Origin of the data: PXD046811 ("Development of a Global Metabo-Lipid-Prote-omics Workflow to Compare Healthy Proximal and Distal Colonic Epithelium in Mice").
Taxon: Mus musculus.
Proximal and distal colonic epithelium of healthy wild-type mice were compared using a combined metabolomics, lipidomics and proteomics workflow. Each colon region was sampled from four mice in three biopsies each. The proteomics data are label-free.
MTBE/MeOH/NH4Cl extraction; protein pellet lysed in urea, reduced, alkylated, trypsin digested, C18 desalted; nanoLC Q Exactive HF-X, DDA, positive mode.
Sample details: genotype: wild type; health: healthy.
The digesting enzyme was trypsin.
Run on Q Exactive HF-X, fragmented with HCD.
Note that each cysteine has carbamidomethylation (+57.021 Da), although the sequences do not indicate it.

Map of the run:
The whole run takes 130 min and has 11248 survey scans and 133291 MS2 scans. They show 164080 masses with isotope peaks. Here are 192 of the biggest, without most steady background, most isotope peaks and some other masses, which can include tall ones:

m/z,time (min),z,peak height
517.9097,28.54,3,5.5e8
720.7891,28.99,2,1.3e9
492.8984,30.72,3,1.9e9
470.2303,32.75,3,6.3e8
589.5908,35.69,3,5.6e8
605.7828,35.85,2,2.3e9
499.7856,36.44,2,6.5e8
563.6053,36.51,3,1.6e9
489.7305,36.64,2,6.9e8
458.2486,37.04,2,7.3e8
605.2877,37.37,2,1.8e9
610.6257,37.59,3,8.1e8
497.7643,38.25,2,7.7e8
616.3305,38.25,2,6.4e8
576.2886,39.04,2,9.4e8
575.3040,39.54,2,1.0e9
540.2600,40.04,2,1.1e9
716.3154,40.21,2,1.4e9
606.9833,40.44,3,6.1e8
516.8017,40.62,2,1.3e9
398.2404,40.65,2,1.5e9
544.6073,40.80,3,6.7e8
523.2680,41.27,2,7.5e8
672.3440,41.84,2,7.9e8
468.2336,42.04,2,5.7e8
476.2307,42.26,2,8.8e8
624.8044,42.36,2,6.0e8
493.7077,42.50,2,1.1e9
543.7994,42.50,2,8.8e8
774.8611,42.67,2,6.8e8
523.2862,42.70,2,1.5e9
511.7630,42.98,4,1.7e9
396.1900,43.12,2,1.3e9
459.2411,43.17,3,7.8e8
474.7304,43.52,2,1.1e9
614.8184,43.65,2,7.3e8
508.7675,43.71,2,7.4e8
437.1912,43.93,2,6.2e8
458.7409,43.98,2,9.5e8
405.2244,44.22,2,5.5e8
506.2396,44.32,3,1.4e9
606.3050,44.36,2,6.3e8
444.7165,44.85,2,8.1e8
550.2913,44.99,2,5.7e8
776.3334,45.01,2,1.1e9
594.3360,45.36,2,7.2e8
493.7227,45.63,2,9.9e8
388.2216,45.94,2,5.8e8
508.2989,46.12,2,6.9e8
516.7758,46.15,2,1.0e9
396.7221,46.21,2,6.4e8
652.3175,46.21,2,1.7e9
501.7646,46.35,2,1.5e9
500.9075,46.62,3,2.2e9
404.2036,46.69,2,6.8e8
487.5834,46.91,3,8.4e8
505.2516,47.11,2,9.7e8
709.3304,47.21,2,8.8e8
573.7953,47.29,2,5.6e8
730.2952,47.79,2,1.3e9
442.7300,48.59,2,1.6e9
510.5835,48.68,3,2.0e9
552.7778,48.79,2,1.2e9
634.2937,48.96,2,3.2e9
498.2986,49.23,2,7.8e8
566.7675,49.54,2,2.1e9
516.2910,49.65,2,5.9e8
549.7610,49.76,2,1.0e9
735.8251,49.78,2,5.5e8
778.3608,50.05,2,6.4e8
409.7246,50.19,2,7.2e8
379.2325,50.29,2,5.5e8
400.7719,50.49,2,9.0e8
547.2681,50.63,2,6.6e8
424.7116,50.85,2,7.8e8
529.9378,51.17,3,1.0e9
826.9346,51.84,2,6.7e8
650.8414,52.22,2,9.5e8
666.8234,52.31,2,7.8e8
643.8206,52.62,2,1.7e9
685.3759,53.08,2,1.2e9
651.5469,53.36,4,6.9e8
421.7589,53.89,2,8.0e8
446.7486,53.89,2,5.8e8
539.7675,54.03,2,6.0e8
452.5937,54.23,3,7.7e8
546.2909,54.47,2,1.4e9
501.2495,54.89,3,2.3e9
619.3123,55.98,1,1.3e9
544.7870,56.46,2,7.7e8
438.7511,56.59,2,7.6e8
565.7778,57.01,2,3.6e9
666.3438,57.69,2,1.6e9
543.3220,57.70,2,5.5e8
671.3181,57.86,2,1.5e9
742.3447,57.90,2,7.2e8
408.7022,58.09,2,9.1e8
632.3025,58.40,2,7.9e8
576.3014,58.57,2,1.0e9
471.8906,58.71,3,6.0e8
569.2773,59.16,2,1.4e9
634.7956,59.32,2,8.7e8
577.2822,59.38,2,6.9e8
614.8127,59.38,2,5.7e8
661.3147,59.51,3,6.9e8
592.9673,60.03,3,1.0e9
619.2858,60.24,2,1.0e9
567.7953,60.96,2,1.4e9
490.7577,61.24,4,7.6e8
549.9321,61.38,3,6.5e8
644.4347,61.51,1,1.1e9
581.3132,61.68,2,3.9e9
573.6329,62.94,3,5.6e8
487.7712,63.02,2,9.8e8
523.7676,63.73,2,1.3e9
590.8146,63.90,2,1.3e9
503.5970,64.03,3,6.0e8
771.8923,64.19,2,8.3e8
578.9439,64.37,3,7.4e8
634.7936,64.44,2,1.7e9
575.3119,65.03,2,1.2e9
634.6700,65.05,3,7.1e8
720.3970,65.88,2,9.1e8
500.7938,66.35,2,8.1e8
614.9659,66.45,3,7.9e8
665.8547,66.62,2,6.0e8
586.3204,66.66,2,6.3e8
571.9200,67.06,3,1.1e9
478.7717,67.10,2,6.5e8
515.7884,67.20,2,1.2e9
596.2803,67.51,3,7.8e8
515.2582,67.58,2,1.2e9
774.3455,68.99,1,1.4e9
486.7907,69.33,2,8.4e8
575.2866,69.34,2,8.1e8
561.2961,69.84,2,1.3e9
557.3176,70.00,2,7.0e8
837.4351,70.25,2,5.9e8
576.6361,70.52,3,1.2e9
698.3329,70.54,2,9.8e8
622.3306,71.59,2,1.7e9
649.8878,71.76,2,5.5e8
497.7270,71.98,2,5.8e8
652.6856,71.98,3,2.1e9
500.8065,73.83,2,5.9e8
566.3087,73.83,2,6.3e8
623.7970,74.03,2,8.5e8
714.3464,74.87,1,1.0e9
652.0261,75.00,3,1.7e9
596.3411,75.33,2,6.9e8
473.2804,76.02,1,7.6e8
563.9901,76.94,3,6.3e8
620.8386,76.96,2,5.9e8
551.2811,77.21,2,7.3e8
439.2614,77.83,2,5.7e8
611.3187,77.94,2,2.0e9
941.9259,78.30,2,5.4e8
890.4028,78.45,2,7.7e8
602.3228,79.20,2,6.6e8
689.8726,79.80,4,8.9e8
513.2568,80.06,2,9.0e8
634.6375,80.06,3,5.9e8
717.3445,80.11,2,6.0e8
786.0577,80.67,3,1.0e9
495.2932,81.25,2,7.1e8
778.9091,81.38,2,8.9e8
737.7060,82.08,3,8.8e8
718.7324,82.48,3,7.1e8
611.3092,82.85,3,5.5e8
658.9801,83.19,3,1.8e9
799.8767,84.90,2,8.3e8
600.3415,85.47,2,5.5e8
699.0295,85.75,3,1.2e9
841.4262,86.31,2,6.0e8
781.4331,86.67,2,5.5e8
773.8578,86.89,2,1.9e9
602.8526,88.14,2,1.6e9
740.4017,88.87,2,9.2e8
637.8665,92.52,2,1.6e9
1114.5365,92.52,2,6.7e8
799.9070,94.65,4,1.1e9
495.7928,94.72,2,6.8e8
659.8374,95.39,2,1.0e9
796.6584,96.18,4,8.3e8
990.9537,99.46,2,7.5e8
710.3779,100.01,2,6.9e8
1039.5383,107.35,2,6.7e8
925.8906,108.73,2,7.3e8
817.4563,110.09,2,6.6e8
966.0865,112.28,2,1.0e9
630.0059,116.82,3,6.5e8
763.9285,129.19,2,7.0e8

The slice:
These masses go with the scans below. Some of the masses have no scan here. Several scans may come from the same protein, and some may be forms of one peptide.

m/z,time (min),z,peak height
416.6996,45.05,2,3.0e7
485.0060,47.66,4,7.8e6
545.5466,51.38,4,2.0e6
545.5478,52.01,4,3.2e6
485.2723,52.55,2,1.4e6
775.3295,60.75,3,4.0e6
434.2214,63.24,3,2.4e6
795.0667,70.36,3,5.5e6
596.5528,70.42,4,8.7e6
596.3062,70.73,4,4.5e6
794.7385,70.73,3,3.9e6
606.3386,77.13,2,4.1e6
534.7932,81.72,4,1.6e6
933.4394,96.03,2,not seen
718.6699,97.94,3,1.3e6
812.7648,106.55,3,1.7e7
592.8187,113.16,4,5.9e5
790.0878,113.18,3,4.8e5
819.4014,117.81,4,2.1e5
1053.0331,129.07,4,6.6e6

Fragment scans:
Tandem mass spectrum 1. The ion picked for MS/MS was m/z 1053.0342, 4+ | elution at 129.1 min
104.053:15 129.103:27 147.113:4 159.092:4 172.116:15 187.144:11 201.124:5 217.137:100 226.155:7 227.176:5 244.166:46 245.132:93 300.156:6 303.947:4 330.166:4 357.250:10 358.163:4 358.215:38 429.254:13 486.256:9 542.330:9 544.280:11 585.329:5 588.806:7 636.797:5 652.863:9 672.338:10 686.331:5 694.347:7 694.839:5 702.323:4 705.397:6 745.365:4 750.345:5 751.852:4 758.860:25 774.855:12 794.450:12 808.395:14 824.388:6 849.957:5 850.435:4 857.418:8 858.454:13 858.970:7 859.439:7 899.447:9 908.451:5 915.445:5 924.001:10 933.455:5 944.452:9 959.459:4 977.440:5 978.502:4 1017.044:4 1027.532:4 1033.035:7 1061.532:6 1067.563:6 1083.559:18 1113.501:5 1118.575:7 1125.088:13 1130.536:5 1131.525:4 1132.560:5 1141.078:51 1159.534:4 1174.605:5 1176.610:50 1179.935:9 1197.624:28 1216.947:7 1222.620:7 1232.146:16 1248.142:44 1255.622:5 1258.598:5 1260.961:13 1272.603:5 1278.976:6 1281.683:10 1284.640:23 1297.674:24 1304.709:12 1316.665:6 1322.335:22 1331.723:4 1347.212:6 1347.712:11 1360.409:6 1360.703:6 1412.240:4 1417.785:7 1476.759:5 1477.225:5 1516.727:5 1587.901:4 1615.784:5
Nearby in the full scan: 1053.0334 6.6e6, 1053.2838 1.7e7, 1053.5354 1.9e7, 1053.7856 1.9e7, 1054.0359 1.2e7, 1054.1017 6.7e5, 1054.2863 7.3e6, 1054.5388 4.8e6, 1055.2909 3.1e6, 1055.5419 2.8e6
Peak identities: [(147.113, "y1 +K"), (244.166, "y2 +P"), (357.250, "y3 +L"), (542.330, "y5 +GQ"), (705.397, "y6 +Y"), (978.502, "y8 +CL"), (1176.610, "y10 +PT"), (588.806, "y10(2+)"), (1304.709, "y11 +K"), (652.863, "y11(2+)"), (1417.785, "y12 +L"), (1587.901, "y14 +GL"), (794.450, "y14(2+)"), (1033.035, "y17(2+) +W(ox)M(ox)Q"), (1083.559, "y18(2+) +T"), (1141.078, "y19(2+) +D"), (1197.624, "y20(2+) +I"), (1248.142, "y21(2+) +T"), (1297.674, "y22(2+) +V"), (1347.212, "y23(2+) +V"), (1179.935, "y30(3+)"), (1222.620, "y31(3+) +Q"), (1260.961, "y32(3+) +D"), (1284.640, "y33(3+) +A"), (1322.335, "y34(3+) +L"), (245.132, "b2 +ML"), (358.215, "b3 +L"), (429.254, "b4 +A"), (544.280, "b5 +D"), (672.338, "b6 +Q"), (857.418, "b8 +GQ"), (944.452, "b9 +S"), (1130.536, "b10 +W"), (694.347, "b12(2+) +KE"), (1516.727, "b13 +E"), (758.860, "b13(2+)"), (1615.784, "b14 +V"), (808.395, "b14(2+)"), (908.451, "b16(2+) +VT"), (129.103, "y1-H2O"), (226.155, "y2-H2O"), (1132.560, "y19-NH3(2+)"), (1113.501, "b10-NH3"), (750.345, "b13-NH3(2+)"), (899.447, "b16-H2O(2+)"), (217.137, "a2"), (201.124, "int VT"), (227.176, "int LL"), (300.156, "int LAD"), (330.166, "int TID"), (358.163, "int EEV"), (486.256, "int KEEV"), (104.053, "Imm-M"), (159.092, "Imm-W"), (1347.712, "y23(2+) iso1")]
Peptide: MLLADQGQSWKEEVVTIDTW(ox)M(ox)QGLLKPTCLYGQLPK
Estimated probability: 0.99
Protein: Glutathione S-transferase P 1 (Gstp1, P19157) (or a close relative)

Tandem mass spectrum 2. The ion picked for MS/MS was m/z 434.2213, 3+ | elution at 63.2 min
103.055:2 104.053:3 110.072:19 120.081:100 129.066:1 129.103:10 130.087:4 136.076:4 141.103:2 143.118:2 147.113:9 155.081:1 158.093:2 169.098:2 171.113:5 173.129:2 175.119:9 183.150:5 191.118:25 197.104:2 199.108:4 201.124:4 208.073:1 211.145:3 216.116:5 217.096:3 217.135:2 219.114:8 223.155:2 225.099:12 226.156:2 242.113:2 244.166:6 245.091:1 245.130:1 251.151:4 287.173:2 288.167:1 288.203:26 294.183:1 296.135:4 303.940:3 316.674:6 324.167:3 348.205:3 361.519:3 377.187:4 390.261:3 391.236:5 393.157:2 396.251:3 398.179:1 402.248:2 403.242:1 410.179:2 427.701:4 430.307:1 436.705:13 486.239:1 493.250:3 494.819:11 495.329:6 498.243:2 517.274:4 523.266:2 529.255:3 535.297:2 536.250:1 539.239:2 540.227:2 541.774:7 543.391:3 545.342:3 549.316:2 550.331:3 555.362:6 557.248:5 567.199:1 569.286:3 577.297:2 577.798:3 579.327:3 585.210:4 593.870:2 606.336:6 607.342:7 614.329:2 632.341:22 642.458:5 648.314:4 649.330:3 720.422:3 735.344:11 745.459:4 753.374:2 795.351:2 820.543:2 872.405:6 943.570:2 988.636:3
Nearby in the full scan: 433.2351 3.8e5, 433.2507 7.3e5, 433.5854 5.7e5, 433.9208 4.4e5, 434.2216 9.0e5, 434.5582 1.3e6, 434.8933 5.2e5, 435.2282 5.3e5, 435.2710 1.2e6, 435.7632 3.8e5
Peak identities: [(175.119, "y1 +R"), (288.203, "y2 +L"), (517.274, "y4 +ND"), (648.314, "y5 +M"), (735.344, "y6 +S"), (872.405, "y7 +H"), (436.705, "y7(2+)"), (493.250, "y8(2+) +L"), (541.774, "y9(2+) +P"), (361.519, "y9(3+)"), (577.297, "y10(2+) +A"), (219.114, "b2 +FA"), (158.093, "y1-NH3"), (427.701, "y7-H2O(2+)"), (191.118, "a2"), (288.167, "a3"), (141.103, "int AP-CO"), (169.098, "int AP"), (183.150, "int PL-CO"), (197.104, "int HS-CO"), (211.145, "int PL"), (223.155, "int LH-CO"), (225.099, "int HS"), (251.151, "int LH"), (348.205, "int PLH"), (104.053, "Imm-M"), (110.072, "Imm-H"), (120.081, "Imm-F")]
Peptide: FAPLHSMNDLR
Estimated probability: 0.99
Protein: Ubiquinone biosynthesis O-methyltransferase, mitochondrial (Coq3, Q8BMS4)
Looks chimeric with: KPPGAQLGFNIR (3+), giving b2 226.156, y3 402.248, y4 549.316, b6 579.327, y5 606.336

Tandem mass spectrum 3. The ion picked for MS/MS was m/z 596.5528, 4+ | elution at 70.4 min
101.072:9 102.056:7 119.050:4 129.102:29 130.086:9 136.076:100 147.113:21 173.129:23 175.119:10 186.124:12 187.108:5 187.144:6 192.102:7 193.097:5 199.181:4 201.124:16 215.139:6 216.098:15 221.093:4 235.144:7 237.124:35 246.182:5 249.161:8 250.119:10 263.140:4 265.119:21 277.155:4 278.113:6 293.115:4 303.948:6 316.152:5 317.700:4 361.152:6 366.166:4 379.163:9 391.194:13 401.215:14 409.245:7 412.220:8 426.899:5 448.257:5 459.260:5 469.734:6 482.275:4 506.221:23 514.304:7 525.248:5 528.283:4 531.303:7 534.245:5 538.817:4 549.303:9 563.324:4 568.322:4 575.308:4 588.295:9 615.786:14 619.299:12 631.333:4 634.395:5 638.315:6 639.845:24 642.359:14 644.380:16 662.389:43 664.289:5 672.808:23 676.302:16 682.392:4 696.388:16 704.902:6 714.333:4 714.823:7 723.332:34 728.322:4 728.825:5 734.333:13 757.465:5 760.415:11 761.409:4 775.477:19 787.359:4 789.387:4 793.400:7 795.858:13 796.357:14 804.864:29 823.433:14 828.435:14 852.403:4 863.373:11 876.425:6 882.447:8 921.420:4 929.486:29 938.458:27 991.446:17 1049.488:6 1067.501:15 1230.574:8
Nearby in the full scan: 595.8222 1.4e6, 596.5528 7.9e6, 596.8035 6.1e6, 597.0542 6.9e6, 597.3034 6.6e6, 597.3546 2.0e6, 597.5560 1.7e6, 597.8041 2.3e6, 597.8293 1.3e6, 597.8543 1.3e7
Peak identities: [(147.113, "y1 +K"), (246.182, "y2 +V"), (409.245, "y3 +Y"), (638.315, "y5 +ND"), (823.433, "y7 +GK"), (412.220, "y7(2+)"), (938.458, "y8 +N(deam)"), (469.734, "y8(2+)"), (1067.501, "y9 +E"), (1230.574, "y10 +Y"), (615.786, "y10(2+)"), (672.808, "y11(2+) +N"), (723.332, "y12(2+) +T"), (804.864, "y13(2+) +Y"), (186.124, "b2 +GK"), (448.257, "b4 +YV"), (549.303, "b5 +T"), (662.389, "b6 +L"), (775.477, "b7 +I"), (129.102, "y1-H2O"), (130.086, "y1-NH3"), (1049.488, "y9-H2O"), (525.248, "y9-H2O(2+)"), (664.289, "y11-NH3(2+)"), (714.333, "y12-H2O(2+)"), (714.823, "y12-NH3(2+)"), (795.858, "y13-H2O(2+)"), (796.357, "y13-NH3(2+)"), (852.403, "y14-H2O(2+)"), (644.380, "b6-H2O"), (757.465, "b7-H2O"), (634.395, "a6"), (173.129, "int VT-CO"), (187.144, "int TL-CO"), (201.124, "int VT"), (215.139, "int TL"), (216.098, "int TN"), (235.144, "int YV-CO"), (237.124, "int YT-CO"), (249.161, "int IY-CO"), (250.119, "int NY-CO"), (263.140, "int YV"), (265.119, "int YT"), (277.155, "int IY"), (278.113, "int NY"), (293.115, "int YE"), (361.152, "int YTN-H2O"), (379.163, "int YTN"), (102.056, "Imm-E"), (136.076, "Imm-Y")]
Peptide: GKYVTLIYTNYEN(deam)GKNDYVK
Estimated probability: 0.99
Protein: Glutathione S-transferase P 1 (Gstp1, P19157)

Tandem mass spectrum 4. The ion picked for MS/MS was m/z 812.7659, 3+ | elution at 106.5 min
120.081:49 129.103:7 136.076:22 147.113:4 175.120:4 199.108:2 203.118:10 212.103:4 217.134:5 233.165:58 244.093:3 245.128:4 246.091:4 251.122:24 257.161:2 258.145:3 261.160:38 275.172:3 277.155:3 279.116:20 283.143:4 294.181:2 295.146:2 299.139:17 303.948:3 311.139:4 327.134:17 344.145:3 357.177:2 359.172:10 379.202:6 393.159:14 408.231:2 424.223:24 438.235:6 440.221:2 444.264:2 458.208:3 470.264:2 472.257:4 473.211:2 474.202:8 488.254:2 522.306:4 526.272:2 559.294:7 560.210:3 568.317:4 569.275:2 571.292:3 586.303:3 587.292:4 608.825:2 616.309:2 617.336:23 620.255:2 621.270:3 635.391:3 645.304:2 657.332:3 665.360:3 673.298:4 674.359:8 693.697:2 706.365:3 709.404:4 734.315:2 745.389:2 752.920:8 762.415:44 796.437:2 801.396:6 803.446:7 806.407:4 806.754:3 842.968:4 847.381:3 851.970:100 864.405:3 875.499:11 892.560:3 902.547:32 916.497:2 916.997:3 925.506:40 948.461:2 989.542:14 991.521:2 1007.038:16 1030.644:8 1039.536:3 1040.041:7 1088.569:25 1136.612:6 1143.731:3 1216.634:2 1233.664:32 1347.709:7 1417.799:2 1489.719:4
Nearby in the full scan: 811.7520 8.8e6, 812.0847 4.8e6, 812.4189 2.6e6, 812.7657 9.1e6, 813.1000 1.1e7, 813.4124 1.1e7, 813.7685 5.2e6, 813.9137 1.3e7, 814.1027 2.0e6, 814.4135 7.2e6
Peak identities: [(175.120, "y1 +R"), (522.306, "y4 +FIS"), (635.391, "y5 +I"), (902.547, "y8 +PGI"), (1030.644, "y9 +K"), (1143.731, "y10 +I"), (1417.799, "y13 +GGC"), (709.404, "y13(2+)"), (752.920, "y14(2+) +S"), (803.446, "y15(2+) +T"), (851.970, "y16(2+) +P"), (925.506, "y17(2+) +F"), (1007.038, "y18(2+) +Y"), (1088.569, "y19(2+) +Y"), (261.160, "b2 +FI"), (424.223, "b3 +Y"), (587.292, "b4 +Y"), (245.128, "y2-NH3"), (842.968, "y16-H2O(2+)"), (916.497, "y17-H2O(2+)"), (916.997, "y17-NH3(2+)"), (569.275, "b4-H2O"), (233.165, "a2"), (559.294, "a4"), (199.108, "int PT"), (277.155, "int IY"), (283.143, "int YF-CO"), (299.139, "int YY-CO"), (311.139, "int YF"), (327.134, "int YY"), (440.221, "int IYY"), (474.202, "int YYF"), (120.081, "Imm-F"), (136.076, "Imm-Y")]
Peptide: FIYYFPTSGGCIKPGIIFISR
Estimated probability: 0.99
Protein: C-C motif chemokine 6 (Ccl6, P27784)
Looks chimeric with: FMNPFNLPNLYQK (2+), giving y1 147.113, y2 275.172, b2 279.116, b3 393.159, y3 438.235, y5 665.360, y6 762.415, b7 864.405, y7 875.499, y8 989.542, y9 1136.612, y10 1233.664, y11 1347.709

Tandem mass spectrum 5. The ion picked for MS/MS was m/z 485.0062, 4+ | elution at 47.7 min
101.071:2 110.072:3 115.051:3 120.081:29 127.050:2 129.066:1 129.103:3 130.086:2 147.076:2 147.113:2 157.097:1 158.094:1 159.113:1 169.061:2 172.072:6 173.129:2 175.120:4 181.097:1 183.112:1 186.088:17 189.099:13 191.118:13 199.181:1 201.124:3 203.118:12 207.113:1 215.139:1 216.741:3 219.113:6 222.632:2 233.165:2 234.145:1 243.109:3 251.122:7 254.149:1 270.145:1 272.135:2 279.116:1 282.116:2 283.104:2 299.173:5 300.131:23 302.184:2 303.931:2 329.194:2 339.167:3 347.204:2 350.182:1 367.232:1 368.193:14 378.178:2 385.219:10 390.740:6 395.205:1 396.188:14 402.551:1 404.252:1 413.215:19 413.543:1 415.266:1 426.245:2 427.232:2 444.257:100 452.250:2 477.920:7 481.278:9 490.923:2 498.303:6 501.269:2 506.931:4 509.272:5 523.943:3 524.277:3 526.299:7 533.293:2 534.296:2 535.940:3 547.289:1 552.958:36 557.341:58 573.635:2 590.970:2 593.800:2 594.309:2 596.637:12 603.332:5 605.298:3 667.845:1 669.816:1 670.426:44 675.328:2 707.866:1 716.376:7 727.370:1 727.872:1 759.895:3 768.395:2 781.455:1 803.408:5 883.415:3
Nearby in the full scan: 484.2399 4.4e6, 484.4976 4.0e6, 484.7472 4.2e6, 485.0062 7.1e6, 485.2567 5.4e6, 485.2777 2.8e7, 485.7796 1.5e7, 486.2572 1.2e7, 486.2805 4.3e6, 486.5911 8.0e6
Peak identities: [(147.113, "y1 +K"), (603.332, "y11(2+)"), (402.551, "y11(3+)"), (667.845, "y12(2+) +E"), (716.376, "y13(2+) +P"), (477.920, "y13(3+)"), (759.895, "y14(2+) +S"), (506.931, "y14(3+)"), (803.408, "y15(2+) +S"), (535.940, "y15(3+)"), (573.635, "y16(3+) +L"), (219.113, "b2 +AF"), (413.543, "b11(3+)"), (129.103, "y1-H2O"), (130.086, "y1-NH3"), (707.866, "y13-NH3(2+)"), (191.118, "a2"), (110.072, "Imm-H"), (120.081, "Imm-F")]
Peptide: AFLSSPEHVNRPINGNGK
Estimated probability: 0.90
Protein: Glutathione S-transferase P 1 (Gstp1, P19157) (or a close relative)
Looks chimeric with: GGGQIIPTAR (2+), giving b2 115.051, b3 172.072, y1 175.120, b4 300.131, y3 347.204, b5 413.215, y4 444.257, b6 526.299, y5 557.341, y6 670.426

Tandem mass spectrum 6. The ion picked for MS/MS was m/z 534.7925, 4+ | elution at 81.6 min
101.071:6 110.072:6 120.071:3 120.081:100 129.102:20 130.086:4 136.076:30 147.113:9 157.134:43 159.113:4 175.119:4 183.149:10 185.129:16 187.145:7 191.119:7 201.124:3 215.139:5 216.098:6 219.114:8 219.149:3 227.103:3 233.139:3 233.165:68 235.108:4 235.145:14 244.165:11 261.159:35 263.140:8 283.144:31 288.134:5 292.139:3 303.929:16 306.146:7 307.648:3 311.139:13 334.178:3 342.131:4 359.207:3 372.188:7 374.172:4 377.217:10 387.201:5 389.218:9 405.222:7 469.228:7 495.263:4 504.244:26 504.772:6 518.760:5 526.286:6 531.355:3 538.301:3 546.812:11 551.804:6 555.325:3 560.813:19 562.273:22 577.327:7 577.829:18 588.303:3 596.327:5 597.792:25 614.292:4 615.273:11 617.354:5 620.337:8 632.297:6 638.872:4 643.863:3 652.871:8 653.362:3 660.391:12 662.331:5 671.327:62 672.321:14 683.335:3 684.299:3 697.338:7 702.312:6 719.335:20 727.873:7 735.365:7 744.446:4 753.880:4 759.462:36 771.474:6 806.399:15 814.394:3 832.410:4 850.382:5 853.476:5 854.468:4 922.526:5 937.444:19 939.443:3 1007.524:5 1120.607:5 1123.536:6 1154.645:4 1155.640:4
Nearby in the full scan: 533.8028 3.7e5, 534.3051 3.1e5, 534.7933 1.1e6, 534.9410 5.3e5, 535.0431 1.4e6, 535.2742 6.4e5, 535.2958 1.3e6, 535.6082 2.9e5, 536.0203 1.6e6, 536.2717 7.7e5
Peak identities: [(147.113, "y1 +K"), (261.159, "y3 +GG"), (389.218, "y4 +Q"), (504.244, "y5 +N(deam)"), (632.297, "y6 +Q"), (719.335, "y7 +S"), (832.410, "y8 +L"), (588.303, "y11(2+) +ETL"), (185.129, "b2 +AL"), (596.327, "b11(2+)"), (652.871, "b12(2+) +L"), (129.102, "y1-H2O"), (130.086, "y1-NH3"), (372.188, "y4-NH3"), (615.273, "y6-NH3"), (702.312, "y7-NH3"), (814.394, "y8-H2O"), (643.863, "b12-H2O(2+)"), (157.134, "a2"), (292.139, "int PGH"), (374.172, "int PFE"), (101.071, "Imm-Q"), (110.072, "Imm-H"), (120.081, "Imm-F")]
Peptide: ALPGHLKPFETLLSQN(deam)QGGK
Estimated probability: 0.95
Protein: Glutathione S-transferase P 1 (Gstp1, P19157) (or a close relative)

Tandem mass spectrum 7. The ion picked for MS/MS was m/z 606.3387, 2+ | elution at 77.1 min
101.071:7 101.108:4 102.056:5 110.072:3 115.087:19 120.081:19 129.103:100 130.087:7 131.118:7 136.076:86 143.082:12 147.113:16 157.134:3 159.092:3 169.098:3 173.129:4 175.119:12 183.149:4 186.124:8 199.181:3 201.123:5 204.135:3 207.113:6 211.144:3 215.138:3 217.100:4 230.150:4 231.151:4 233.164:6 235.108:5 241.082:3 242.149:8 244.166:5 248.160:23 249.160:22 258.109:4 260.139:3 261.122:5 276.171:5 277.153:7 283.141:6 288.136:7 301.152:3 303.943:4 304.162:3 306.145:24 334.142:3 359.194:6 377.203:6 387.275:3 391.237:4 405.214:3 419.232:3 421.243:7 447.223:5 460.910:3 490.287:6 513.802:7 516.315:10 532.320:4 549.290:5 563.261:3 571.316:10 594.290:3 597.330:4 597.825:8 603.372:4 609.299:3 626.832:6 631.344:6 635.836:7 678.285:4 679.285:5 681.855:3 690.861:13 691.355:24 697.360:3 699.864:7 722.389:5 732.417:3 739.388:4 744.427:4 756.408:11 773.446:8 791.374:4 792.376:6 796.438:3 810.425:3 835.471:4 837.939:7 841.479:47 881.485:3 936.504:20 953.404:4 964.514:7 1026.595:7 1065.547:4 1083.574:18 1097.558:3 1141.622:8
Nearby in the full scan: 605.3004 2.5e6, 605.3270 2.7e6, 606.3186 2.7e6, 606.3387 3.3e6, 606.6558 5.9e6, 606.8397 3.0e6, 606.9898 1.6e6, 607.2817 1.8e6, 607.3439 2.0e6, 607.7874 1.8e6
Peak identities: [(147.113, "y1 +K"), (248.160, "y2 +T"), (377.203, "y3 +E"), (490.287, "y4 +I"), (603.372, "y5 +I"), (732.417, "y6 +E"), (936.504, "y8 +GF"), (1083.574, "y9 +F"), (276.171, "b2 +KF"), (609.299, "b5 +GFE"), (722.389, "b6 +I"), (835.471, "b7 +I"), (964.514, "b8 +E"), (129.103, "y1-H2O"), (130.087, "y1-NH3"), (230.150, "y2-H2O"), (359.194, "y3-H2O"), (101.108, "a1"), (597.330, "precursor-H2O(2+)"), (597.825, "precursor-NH3(2+)"), (334.142, "int GFE"), (447.223, "int GFEI"), (102.056, "Imm-E"), (120.081, "Imm-F")]
Peptide: KFGFEIIETK
Estimated probability: 0.99
Protein: N-alpha-acetyltransferase 50 (Naa50, Q6PGB6)

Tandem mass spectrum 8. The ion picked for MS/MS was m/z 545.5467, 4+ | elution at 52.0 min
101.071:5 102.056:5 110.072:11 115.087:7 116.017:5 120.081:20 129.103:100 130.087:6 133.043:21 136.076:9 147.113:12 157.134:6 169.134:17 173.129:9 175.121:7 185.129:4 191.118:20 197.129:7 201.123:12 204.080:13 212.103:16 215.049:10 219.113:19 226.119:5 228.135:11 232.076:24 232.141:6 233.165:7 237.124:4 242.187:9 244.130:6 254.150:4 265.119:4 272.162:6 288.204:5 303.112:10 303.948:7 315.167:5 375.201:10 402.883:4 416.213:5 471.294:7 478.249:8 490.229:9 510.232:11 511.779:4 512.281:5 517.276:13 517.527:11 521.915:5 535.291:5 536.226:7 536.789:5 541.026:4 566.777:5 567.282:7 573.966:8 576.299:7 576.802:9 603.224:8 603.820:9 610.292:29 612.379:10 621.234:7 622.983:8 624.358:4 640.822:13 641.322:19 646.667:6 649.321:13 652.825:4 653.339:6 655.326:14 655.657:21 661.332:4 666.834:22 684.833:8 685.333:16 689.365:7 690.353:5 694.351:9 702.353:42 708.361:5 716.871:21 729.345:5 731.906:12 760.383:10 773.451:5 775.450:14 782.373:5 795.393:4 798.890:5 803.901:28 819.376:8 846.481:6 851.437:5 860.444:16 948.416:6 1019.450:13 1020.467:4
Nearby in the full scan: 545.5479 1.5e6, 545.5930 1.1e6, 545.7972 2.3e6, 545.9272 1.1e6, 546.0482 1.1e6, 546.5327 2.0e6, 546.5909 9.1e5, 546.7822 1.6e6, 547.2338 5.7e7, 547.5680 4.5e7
Peak identities: [(147.113, "y1 +K"), (375.201, "y4 +GNG"), (490.229, "y5 +N(deam)"), (535.291, "y10(2+)"), (603.820, "y11(2+) +H"), (402.883, "y11(3+)"), (716.871, "y13(2+) +PE"), (478.249, "y13(3+)"), (760.383, "y14(2+) +S"), (803.901, "y15(2+) +S"), (860.444, "y16(2+) +L"), (573.966, "y16(3+)"), (622.983, "y17(3+) +F"), (646.667, "y18(3+) +A"), (689.365, "y19(3+) +K"), (517.276, "y19(4+)"), (242.187, "b2 +IK"), (129.103, "y1-H2O"), (130.087, "y1-NH3"), (708.361, "y13-NH3(2+)"), (795.393, "y15-NH3(2+)"), (851.437, "y16-H2O(2+)"), (102.056, "Imm-E"), (110.072, "Imm-H"), (120.081, "Imm-F"), (517.527, "y19(4+) iso1")]
Peptide: IKAFLSSPEHVNRPIN(deam)GNGK
Estimated probability: 0.90
Other possibilities: IKAFLSSPEHVNRPINGN(deam)GK (confidence 0.05)
The doubt is over which residue is modified.
Protein: Glutathione S-transferase P 1 (Gstp1, P19157) (or a close relative)

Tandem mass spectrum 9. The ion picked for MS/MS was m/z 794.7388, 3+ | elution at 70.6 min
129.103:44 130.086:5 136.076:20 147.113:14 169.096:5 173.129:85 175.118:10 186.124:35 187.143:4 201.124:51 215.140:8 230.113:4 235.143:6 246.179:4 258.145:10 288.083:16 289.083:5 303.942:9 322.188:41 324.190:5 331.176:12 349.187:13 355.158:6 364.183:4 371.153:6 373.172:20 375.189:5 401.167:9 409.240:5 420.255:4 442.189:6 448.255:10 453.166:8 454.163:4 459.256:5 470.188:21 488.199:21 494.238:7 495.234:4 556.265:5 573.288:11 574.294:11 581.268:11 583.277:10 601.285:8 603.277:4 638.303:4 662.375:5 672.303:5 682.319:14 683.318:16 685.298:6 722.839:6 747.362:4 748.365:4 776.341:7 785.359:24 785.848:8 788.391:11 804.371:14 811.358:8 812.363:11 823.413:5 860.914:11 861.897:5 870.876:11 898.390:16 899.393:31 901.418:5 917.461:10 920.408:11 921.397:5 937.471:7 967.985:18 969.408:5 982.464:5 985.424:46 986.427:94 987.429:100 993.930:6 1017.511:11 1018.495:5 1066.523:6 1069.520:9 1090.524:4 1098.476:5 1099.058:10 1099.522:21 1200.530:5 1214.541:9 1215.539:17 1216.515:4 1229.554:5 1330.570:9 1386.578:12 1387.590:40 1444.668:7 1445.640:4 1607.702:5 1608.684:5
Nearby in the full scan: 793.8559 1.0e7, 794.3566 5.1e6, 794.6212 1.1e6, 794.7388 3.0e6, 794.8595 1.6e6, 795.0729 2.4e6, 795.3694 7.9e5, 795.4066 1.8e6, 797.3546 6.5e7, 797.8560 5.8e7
Against scan 3, the neutral mass is about 0.99 Da lighter. Shared peaks include that scan's b2, b4, b6, y1, y2, y3 and y5. Moved by the same mass, divided by the ion's charge: that scan's y8 to 937.471, y9 to 1066.523, y11(2+) to 672.303, y12(2+) to 722.839, y13(2+) to 804.371.
Peak identities: [(147.113, "y1 +K"), (246.179, "y2 +V"), (409.240, "y3 +Y"), (638.303, "y5 +ND"), (937.471, "y8 +NGK"), (1066.523, "y9 +E"), (672.303, "y11(2+) +NY"), (1444.668, "y12 +T"), (722.839, "y12(2+)"), (1607.702, "y13 +Y"), (804.371, "y13(2+)"), (860.914, "y14(2+) +I"), (917.461, "y15(2+) +L"), (967.985, "y16(2+) +T"), (1017.511, "y17(2+) +V"), (1099.058, "y18(2+) +Y"), (186.124, "b2 +GK"), (349.187, "b3 +Y"), (448.255, "b4 +V"), (662.375, "b6 +TL"), (129.103, "y1-H2O"), (130.086, "y1-NH3"), (375.189, "y6-NH3(2+)"), (1090.524, "y18-NH3(2+)"), (169.096, "b2-NH3"), (331.176, "b3-H2O"), (136.076, "Imm-Y")]
Peptide: GKYVTLIYTNYENGKNDYVK
Estimated probability: 0.99
Protein: Glutathione S-transferase P 1 (Gstp1, P19157)
Looks chimeric with: SLGDDISSETSGDFR (2+), giving y1 175.118, b2 201.124, b3 258.145, y2 322.188, b4 373.172, b5 488.199, y4 494.238, y5 581.268, b6 601.285, y6 682.319, y7 811.358, y8 898.390, y9 985.424

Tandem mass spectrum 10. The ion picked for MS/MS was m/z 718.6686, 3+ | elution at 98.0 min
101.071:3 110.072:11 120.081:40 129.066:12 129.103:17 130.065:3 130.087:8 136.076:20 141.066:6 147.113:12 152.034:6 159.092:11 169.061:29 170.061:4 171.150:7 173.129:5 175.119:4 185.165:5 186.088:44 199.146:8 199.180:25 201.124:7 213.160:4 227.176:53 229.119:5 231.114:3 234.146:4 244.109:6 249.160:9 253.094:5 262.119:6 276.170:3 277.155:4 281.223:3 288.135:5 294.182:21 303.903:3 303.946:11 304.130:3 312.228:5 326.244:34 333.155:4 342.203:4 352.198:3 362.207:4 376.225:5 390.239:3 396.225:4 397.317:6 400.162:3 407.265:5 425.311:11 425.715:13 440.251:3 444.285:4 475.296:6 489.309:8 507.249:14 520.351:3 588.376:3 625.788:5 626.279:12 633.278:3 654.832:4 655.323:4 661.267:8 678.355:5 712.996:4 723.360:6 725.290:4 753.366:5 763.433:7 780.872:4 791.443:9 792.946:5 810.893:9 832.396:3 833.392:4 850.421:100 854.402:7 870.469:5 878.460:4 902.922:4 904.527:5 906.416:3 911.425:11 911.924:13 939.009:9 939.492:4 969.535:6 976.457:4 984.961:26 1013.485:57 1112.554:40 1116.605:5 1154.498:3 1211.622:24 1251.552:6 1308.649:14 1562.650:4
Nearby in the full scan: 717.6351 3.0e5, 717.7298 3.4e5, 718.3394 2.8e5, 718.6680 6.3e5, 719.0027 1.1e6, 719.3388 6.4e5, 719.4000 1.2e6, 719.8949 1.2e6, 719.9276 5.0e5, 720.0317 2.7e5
Peak identities: [(147.113, "y1 +K"), (294.182, "y2 +F"), (407.265, "y3 +I"), (520.351, "y4 +L"), (763.433, "y6 +NE"), (878.460, "y7 +D"), (1308.649, "y11"), (654.832, "y11(2+)"), (723.360, "y12(2+) +H"), (780.872, "y13(2+) +D"), (854.402, "y14(2+) +F"), (911.425, "y15(2+) +N"), (984.961, "y16(2+) +F"), (186.088, "b2 +GQ"), (333.155, "b3 +F"), (129.103, "y1-H2O"), (130.087, "y1-NH3"), (276.170, "y2-H2O"), (277.155, "y2-NH3"), (390.239, "y3-NH3"), (902.922, "y15-NH3(2+)"), (976.457, "y16-NH3(2+)"), (169.061, "b2-NH3"), (712.996, "precursor-NH3(3+)"), (400.162, "int FDH"), (101.071, "Imm-Q"), (110.072, "Imm-H"), (120.081, "Imm-F"), (911.924, "y15(2+) iso1")]
Peptide: GQFNFDHPDAFDNELIFK
Estimated probability: 0.99
Protein: Uridine-cytidine kinase 2 (Uck2, Q99PM9)

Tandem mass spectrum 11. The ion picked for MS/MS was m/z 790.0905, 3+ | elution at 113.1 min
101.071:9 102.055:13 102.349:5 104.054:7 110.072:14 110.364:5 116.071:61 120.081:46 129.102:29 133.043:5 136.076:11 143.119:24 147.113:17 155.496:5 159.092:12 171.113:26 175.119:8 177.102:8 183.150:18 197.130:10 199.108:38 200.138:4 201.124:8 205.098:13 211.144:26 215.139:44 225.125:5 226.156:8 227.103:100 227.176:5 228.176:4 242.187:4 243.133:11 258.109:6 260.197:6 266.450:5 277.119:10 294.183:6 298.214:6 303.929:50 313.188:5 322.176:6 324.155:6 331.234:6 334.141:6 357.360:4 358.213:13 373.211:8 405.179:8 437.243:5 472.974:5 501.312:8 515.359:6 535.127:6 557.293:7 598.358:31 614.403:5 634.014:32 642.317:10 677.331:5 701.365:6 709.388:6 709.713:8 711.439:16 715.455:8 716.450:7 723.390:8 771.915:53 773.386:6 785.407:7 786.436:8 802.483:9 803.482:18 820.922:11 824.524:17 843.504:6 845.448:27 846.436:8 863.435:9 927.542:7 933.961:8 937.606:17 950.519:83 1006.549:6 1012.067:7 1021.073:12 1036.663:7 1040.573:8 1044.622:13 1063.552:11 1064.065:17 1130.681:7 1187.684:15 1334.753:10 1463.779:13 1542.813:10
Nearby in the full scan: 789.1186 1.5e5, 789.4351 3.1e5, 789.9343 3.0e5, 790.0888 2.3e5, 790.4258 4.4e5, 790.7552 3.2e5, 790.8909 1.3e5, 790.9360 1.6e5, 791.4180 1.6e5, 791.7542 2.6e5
Peak identities: [(147.113, "y1 +K"), (260.197, "y2 +I"), (331.234, "y3 +A"), (515.359, "y5 +IA"), (927.542, "y8 +HQF"), (723.390, "y12(2+)"), (1542.813, "y13 +P"), (771.915, "y13(2+)"), (845.448, "y14(2+) +F"), (950.519, "y16(2+) +PL"), (243.133, "b2 +EL"), (129.102, "y1-H2O"), (242.187, "y2-H2O"), (225.125, "b2-H2O"), (322.176, "b3-H2O"), (102.055, "a1"), (215.139, "a2"), (324.155, "int PEP"), (358.213, "int PLF"), (437.243, "int LPEP"), (101.071, "Imm-Q"), (110.072, "Imm-H"), (120.081, "Imm-F")]
Peptide: ELPEPLFPFSHFHQFIAAIK
Estimated probability: 0.99
Protein: Rho GTPase-activating protein 27 (Arhgap27, A2AB59)

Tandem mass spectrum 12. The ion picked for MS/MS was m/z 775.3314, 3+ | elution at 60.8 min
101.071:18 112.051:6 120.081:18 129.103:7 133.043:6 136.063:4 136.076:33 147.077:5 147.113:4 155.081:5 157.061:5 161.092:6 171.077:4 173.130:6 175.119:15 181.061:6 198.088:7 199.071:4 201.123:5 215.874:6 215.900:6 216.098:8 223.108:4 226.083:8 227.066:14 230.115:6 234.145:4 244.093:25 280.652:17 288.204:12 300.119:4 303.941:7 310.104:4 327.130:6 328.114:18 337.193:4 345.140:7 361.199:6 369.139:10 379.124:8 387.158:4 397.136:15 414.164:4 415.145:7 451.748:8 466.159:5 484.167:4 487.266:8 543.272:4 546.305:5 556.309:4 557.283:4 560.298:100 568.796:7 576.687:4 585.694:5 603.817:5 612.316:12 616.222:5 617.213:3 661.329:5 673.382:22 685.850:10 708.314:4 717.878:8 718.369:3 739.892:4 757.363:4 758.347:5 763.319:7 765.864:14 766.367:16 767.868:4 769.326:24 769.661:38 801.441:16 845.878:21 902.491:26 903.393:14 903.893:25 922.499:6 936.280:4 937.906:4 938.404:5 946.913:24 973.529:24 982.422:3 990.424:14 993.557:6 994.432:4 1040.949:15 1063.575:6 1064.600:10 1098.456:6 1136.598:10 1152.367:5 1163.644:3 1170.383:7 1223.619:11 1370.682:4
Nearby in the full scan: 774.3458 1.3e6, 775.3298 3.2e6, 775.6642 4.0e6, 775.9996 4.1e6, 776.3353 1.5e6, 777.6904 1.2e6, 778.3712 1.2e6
Peak identities: [(175.119, "y1 +R"), (560.298, "y4 +PCK"), (280.652, "y4(2+)"), (673.382, "y5 +I"), (337.193, "y5(2+)"), (801.441, "y6 +Q"), (902.491, "y7 +T"), (451.748, "y7(2+)"), (973.529, "y8 +A"), (487.266, "y8(2+)"), (1136.598, "y9 +Y"), (568.796, "y9(2+)"), (1223.619, "y10 +S"), (612.316, "y10(2+)"), (1370.682, "y11 +F"), (685.850, "y11(2+)"), (765.864, "y12(2+) +C"), (845.878, "y13(2+) +C"), (903.393, "y14(2+) +D"), (946.913, "y15(2+) +S"), (990.424, "y16(2+) +S"), (1040.949, "y17(2+) +T"), (1098.456, "y18(2+) +D"), (244.093, "b2 +QD"), (345.140, "b3 +T"), (543.272, "y4-NH3"), (937.906, "y15-H2O(2+)"), (938.404, "y15-NH3(2+)"), (226.083, "b2-H2O"), (227.066, "b2-NH3"), (327.130, "b3-H2O"), (328.114, "b3-NH3"), (414.164, "b4-H2O"), (415.145, "b4-NH3"), (616.222, "b6-H2O"), (617.213, "b6-NH3"), (936.280, "b8-H2O"), (1170.383, "b10-H2O"), (101.071, "a1"), (216.098, "a2"), (769.326, "precursor-H2O(3+)"), (769.661, "precursor-NH3(3+)"), (230.115, "int TQ"), (120.081, "Imm-F"), (133.043, "Imm-C(cam)"), (136.076, "Imm-Y"), (766.367, "y12(2+) iso1"), (903.893, "y14(2+) iso1")]
Peptide: QDTSSDCCFSYATQIPCKR
Estimated probability: 0.99
Protein: C-C motif chemokine 6 (Ccl6, P27784)

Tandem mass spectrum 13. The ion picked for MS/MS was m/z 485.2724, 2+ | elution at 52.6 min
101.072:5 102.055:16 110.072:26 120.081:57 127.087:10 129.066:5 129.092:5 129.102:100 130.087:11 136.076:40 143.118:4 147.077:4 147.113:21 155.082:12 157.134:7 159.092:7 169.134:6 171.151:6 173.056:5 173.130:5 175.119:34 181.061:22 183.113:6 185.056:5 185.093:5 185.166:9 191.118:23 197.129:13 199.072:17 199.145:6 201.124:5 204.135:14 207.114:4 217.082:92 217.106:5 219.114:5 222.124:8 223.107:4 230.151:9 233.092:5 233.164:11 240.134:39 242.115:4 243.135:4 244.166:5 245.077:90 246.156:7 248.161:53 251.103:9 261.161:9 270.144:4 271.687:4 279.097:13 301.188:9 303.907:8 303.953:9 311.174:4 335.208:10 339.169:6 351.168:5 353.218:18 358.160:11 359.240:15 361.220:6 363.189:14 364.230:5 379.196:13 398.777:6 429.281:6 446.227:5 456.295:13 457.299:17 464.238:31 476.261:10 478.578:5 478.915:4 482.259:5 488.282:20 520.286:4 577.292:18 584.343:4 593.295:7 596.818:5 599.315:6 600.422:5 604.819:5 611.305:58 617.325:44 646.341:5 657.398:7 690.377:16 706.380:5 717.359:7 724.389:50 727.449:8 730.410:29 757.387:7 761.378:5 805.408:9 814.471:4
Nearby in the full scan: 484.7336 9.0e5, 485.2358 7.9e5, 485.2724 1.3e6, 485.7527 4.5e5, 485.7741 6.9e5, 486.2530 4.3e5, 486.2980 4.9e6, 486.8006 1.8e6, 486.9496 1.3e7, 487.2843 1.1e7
Peak identities: [(175.119, "y1 +R"), (246.156, "y2 +A"), (359.240, "y3 +L"), (488.282, "y4 +E"), (617.325, "y5 +E"), (730.410, "y6 +I"), (240.134, "b2 +(pyro)-QK"), (353.218, "b3 +I"), (482.259, "b4 +E"), (611.305, "b5 +E"), (724.389, "b6 +L"), (599.315, "y5-H2O"), (222.124, "b2-H2O"), (223.107, "b2-NH3"), (335.208, "b3-H2O"), (593.295, "b5-H2O"), (706.380, "b6-H2O"), (101.072, "Imm-Q"), (102.055, "Imm-E")]
Peptide: (pyro)-QKIEELAR
Estimated probability: 0.99
Protein: Serine/threonine-protein phosphatase 2A 56 kDa regulatory subunit (Ppp2r5d, Q7TNL5)

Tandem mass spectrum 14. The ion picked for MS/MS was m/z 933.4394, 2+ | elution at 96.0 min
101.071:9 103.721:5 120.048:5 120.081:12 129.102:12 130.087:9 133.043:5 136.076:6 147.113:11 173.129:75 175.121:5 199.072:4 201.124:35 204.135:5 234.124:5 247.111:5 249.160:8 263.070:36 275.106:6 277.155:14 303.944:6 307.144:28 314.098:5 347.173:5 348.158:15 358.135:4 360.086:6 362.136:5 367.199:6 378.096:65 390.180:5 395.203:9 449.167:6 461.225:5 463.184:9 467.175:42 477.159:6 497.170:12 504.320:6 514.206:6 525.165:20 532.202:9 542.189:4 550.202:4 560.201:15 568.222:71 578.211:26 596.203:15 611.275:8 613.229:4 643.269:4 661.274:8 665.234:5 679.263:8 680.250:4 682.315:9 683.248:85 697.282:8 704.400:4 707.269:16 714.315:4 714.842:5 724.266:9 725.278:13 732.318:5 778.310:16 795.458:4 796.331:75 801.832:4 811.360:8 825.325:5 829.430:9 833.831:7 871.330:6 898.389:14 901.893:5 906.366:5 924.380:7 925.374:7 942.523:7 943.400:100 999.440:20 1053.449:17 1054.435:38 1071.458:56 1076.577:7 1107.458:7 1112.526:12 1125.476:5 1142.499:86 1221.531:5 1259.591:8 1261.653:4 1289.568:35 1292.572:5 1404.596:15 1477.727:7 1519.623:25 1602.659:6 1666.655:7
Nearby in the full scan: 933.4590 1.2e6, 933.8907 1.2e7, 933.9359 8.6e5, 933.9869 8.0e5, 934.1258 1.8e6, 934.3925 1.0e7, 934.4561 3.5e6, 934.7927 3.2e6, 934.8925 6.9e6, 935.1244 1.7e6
Peak identities: [(147.113, "y1 +K"), (204.135, "y2 +G"), (367.199, "y3 +Y"), (611.275, "y5 +DE"), (1221.531, "y9"), (1292.572, "y10 +A"), (390.180, "b3 +NFQ"), (129.102, "y1-H2O"), (130.087, "y1-NH3"), (234.124, "a2"), (101.071, "Imm-Q"), (120.081, "Imm-F"), (136.076, "Imm-Y")]
Peptide: NFQALAHTWWDEYGK
Estimated probability: 0.90
Protein: Ubiquinone biosynthesis O-methyltransferase, mitochondrial (Coq3, Q8BMS4)
Looks chimeric with: TVM(ox)DDFAQFLDTCCK (2+), giving b2 201.124, y2 307.144, b3 348.158, b4 463.184, y3 467.175, y4 568.222, b5 578.211, y5 683.248, b6 725.278, y6 796.331, b8 924.380, y7 943.400, y8 1071.458, y9 1142.499, y10 1289.568, y11 1404.596, y12 1519.623, y13 1666.655

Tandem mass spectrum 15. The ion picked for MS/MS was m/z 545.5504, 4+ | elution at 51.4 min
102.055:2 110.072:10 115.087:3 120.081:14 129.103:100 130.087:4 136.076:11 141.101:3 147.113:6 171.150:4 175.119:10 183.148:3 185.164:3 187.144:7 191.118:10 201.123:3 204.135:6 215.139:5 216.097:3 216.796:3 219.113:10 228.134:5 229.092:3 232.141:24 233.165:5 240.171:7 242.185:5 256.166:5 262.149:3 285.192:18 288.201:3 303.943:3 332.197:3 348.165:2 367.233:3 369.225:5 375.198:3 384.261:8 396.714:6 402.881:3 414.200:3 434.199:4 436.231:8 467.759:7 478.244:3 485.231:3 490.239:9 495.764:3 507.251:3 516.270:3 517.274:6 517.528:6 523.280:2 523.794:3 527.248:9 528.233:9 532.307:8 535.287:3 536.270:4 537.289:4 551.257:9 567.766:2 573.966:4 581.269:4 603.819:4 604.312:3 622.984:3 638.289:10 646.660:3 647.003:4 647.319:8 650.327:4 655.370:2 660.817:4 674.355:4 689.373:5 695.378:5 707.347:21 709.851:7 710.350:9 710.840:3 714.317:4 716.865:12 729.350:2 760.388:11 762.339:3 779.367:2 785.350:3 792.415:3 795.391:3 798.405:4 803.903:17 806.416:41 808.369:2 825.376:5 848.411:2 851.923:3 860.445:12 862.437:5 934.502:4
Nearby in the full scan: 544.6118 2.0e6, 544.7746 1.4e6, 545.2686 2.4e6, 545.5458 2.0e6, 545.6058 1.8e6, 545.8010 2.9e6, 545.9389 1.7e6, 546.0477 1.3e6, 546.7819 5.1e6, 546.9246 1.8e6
The same precursor as scan 8. Recurring here: scan 8's y14(2+), y15(2+), y16(2+), y16(3+), y17(3+), y18(3+), y19(3+) and y19(4+).
Peak identities: [(147.113, "y1 +K"), (204.135, "y2 +G"), (375.198, "y4 +GN"), (535.287, "y10(2+)"), (603.819, "y11(2+) +H"), (402.881, "y11(3+)"), (716.865, "y13(2+) +PE"), (478.244, "y13(3+)"), (760.388, "y14(2+) +S"), (507.251, "y14(3+)"), (803.903, "y15(2+) +S"), (536.270, "y15(3+)"), (860.445, "y16(2+) +L"), (573.966, "y16(3+)"), (622.984, "y17(3+) +F"), (646.660, "y18(3+) +A"), (689.373, "y19(3+) +K"), (517.274, "y19(4+)"), (242.185, "b2 +IK"), (129.103, "y1-H2O"), (130.087, "y1-NH3"), (795.391, "y15-NH3(2+)"), (851.923, "y16-NH3(2+)"), (229.092, "int GNG"), (332.197, "int AFL"), (102.055, "Imm-E"), (110.072, "Imm-H"), (120.081, "Imm-F"), (517.528, "y19(4+) iso1")]
Peptide: IKAFLSSPEHVNRPIN(deam)GNGK
Estimated probability: 0.70
Other possibilities: IKAFLSSPEHVN(deam)RPINGNGK (confidence 0.10); IKAFLSSPEHVNRPINGN(deam)GK (confidence 0.05)
The doubt is over which residue is modified.
Protein: Glutathione S-transferase P 1 (Gstp1, P19157) (or a close relative)

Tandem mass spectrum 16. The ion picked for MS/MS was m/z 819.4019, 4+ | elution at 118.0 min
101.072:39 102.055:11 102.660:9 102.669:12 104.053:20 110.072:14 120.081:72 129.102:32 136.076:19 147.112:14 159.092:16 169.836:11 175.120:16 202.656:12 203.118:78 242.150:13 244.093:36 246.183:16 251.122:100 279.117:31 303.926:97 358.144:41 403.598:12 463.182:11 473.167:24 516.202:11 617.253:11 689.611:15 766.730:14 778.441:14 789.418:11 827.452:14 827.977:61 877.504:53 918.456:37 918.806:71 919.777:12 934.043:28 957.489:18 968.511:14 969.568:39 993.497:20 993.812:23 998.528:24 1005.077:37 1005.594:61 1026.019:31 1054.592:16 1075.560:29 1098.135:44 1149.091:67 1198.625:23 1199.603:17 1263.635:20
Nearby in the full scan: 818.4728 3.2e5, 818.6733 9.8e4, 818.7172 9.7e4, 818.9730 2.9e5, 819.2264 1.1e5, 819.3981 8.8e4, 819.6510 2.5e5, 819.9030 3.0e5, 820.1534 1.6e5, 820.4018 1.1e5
Peak identities: [(147.112, "y1 +K"), (246.183, "y2 +V"), (998.528, "y8"), (968.511, "y16(2+)"), (1026.019, "y17(2+) +D"), (1075.560, "y18(2+) +V"), (1149.091, "y19(2+) +F"), (1198.625, "y20(2+) +V"), (918.456, "y23(3+) +PME"), (279.117, "b2 +FM"), (129.102, "y1-H2O"), (251.122, "a2"), (358.144, "int PME"), (473.167, "int DPME"), (101.072, "Imm-Q"), (102.055, "Imm-E"), (104.053, "Imm-M"), (110.072, "Imm-H"), (120.081, "Imm-F"), (136.076, "Imm-Y")]
Peptide: FMQDPMEVFVDDETKLTLHGLQQYYVK
Estimated probability: 0.90
Protein: ATP-dependent RNA helicase DDX39A (Ddx39a, Q8VDW0)

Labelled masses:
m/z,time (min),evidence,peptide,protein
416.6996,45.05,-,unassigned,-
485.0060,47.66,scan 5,AFLSSPEHVNRPINGNGK,Gstp1 (or a close relative)
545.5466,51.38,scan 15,IKAFLSSPEHVNRPIN(deam)GNGK (site uncertain),Gstp1 (or a close relative)
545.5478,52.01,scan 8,IKAFLSSPEHVNRPIN(deam)GNGK (site uncertain),Gstp1 (or a close relative)
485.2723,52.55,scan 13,(pyro)-QKIEELAR,Ppp2r5d
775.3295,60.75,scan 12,QDTSSDCCFSYATQIPCKR,Ccl6
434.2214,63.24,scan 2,FAPLHSMNDLR,Coq3
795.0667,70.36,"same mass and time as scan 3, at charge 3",GKYVTLIYTNYEN(deam)GKNDYVK,Gstp1
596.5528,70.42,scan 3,GKYVTLIYTNYEN(deam)GKNDYVK,Gstp1
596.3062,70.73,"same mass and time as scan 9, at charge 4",GKYVTLIYTNYENGKNDYVK,Gstp1
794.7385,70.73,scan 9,GKYVTLIYTNYENGKNDYVK,Gstp1
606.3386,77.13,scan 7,KFGFEIIETK,Naa50
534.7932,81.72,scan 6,ALPGHLKPFETLLSQN(deam)QGGK,Gstp1 (or a close relative)
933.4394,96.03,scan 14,NFQALAHTWWDEYGK,Coq3
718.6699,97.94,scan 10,GQFNFDHPDAFDNELIFK,Uck2
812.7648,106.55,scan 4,FIYYFPTSGGCIKPGIIFISR,Ccl6
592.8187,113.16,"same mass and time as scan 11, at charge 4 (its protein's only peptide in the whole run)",ELPEPLFPFSHFHQFIAAIK,Arhgap27 (rests on one peptide)
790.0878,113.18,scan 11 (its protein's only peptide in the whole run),ELPEPLFPFSHFHQFIAAIK,Arhgap27 (rests on one peptide)
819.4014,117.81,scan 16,FMQDPMEVFVDDETKLTLHGLQQYYVK,Ddx39a
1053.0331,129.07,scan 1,MLLADQGQSWKEEVVTIDTW(ox)M(ox)QGLLKPTCLYGQLPK,Gstp1 (or a close relative)

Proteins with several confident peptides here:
- Scans 1, 3, 5, 6, 8, 9 and 15: 5 peptides of Glutathione S-transferase P 1 (Gstp1, P19157). These scans cover residues 20-55, 102-141 and 190-209 of its 210 residues. 4 of the peptides could also come from a close relative.
- Scans 2 and 14: 2 peptides of Ubiquinone biosynthesis O-methyltransferase, mitochondrial (Coq3, Q8BMS4). These scans cover residues 100-125 of its 370 residues.
- Scans 4 and 12: 2 peptides of C-C motif chemokine 6 (Ccl6, P27784). These scans cover residues 44-83 of its 116 residues.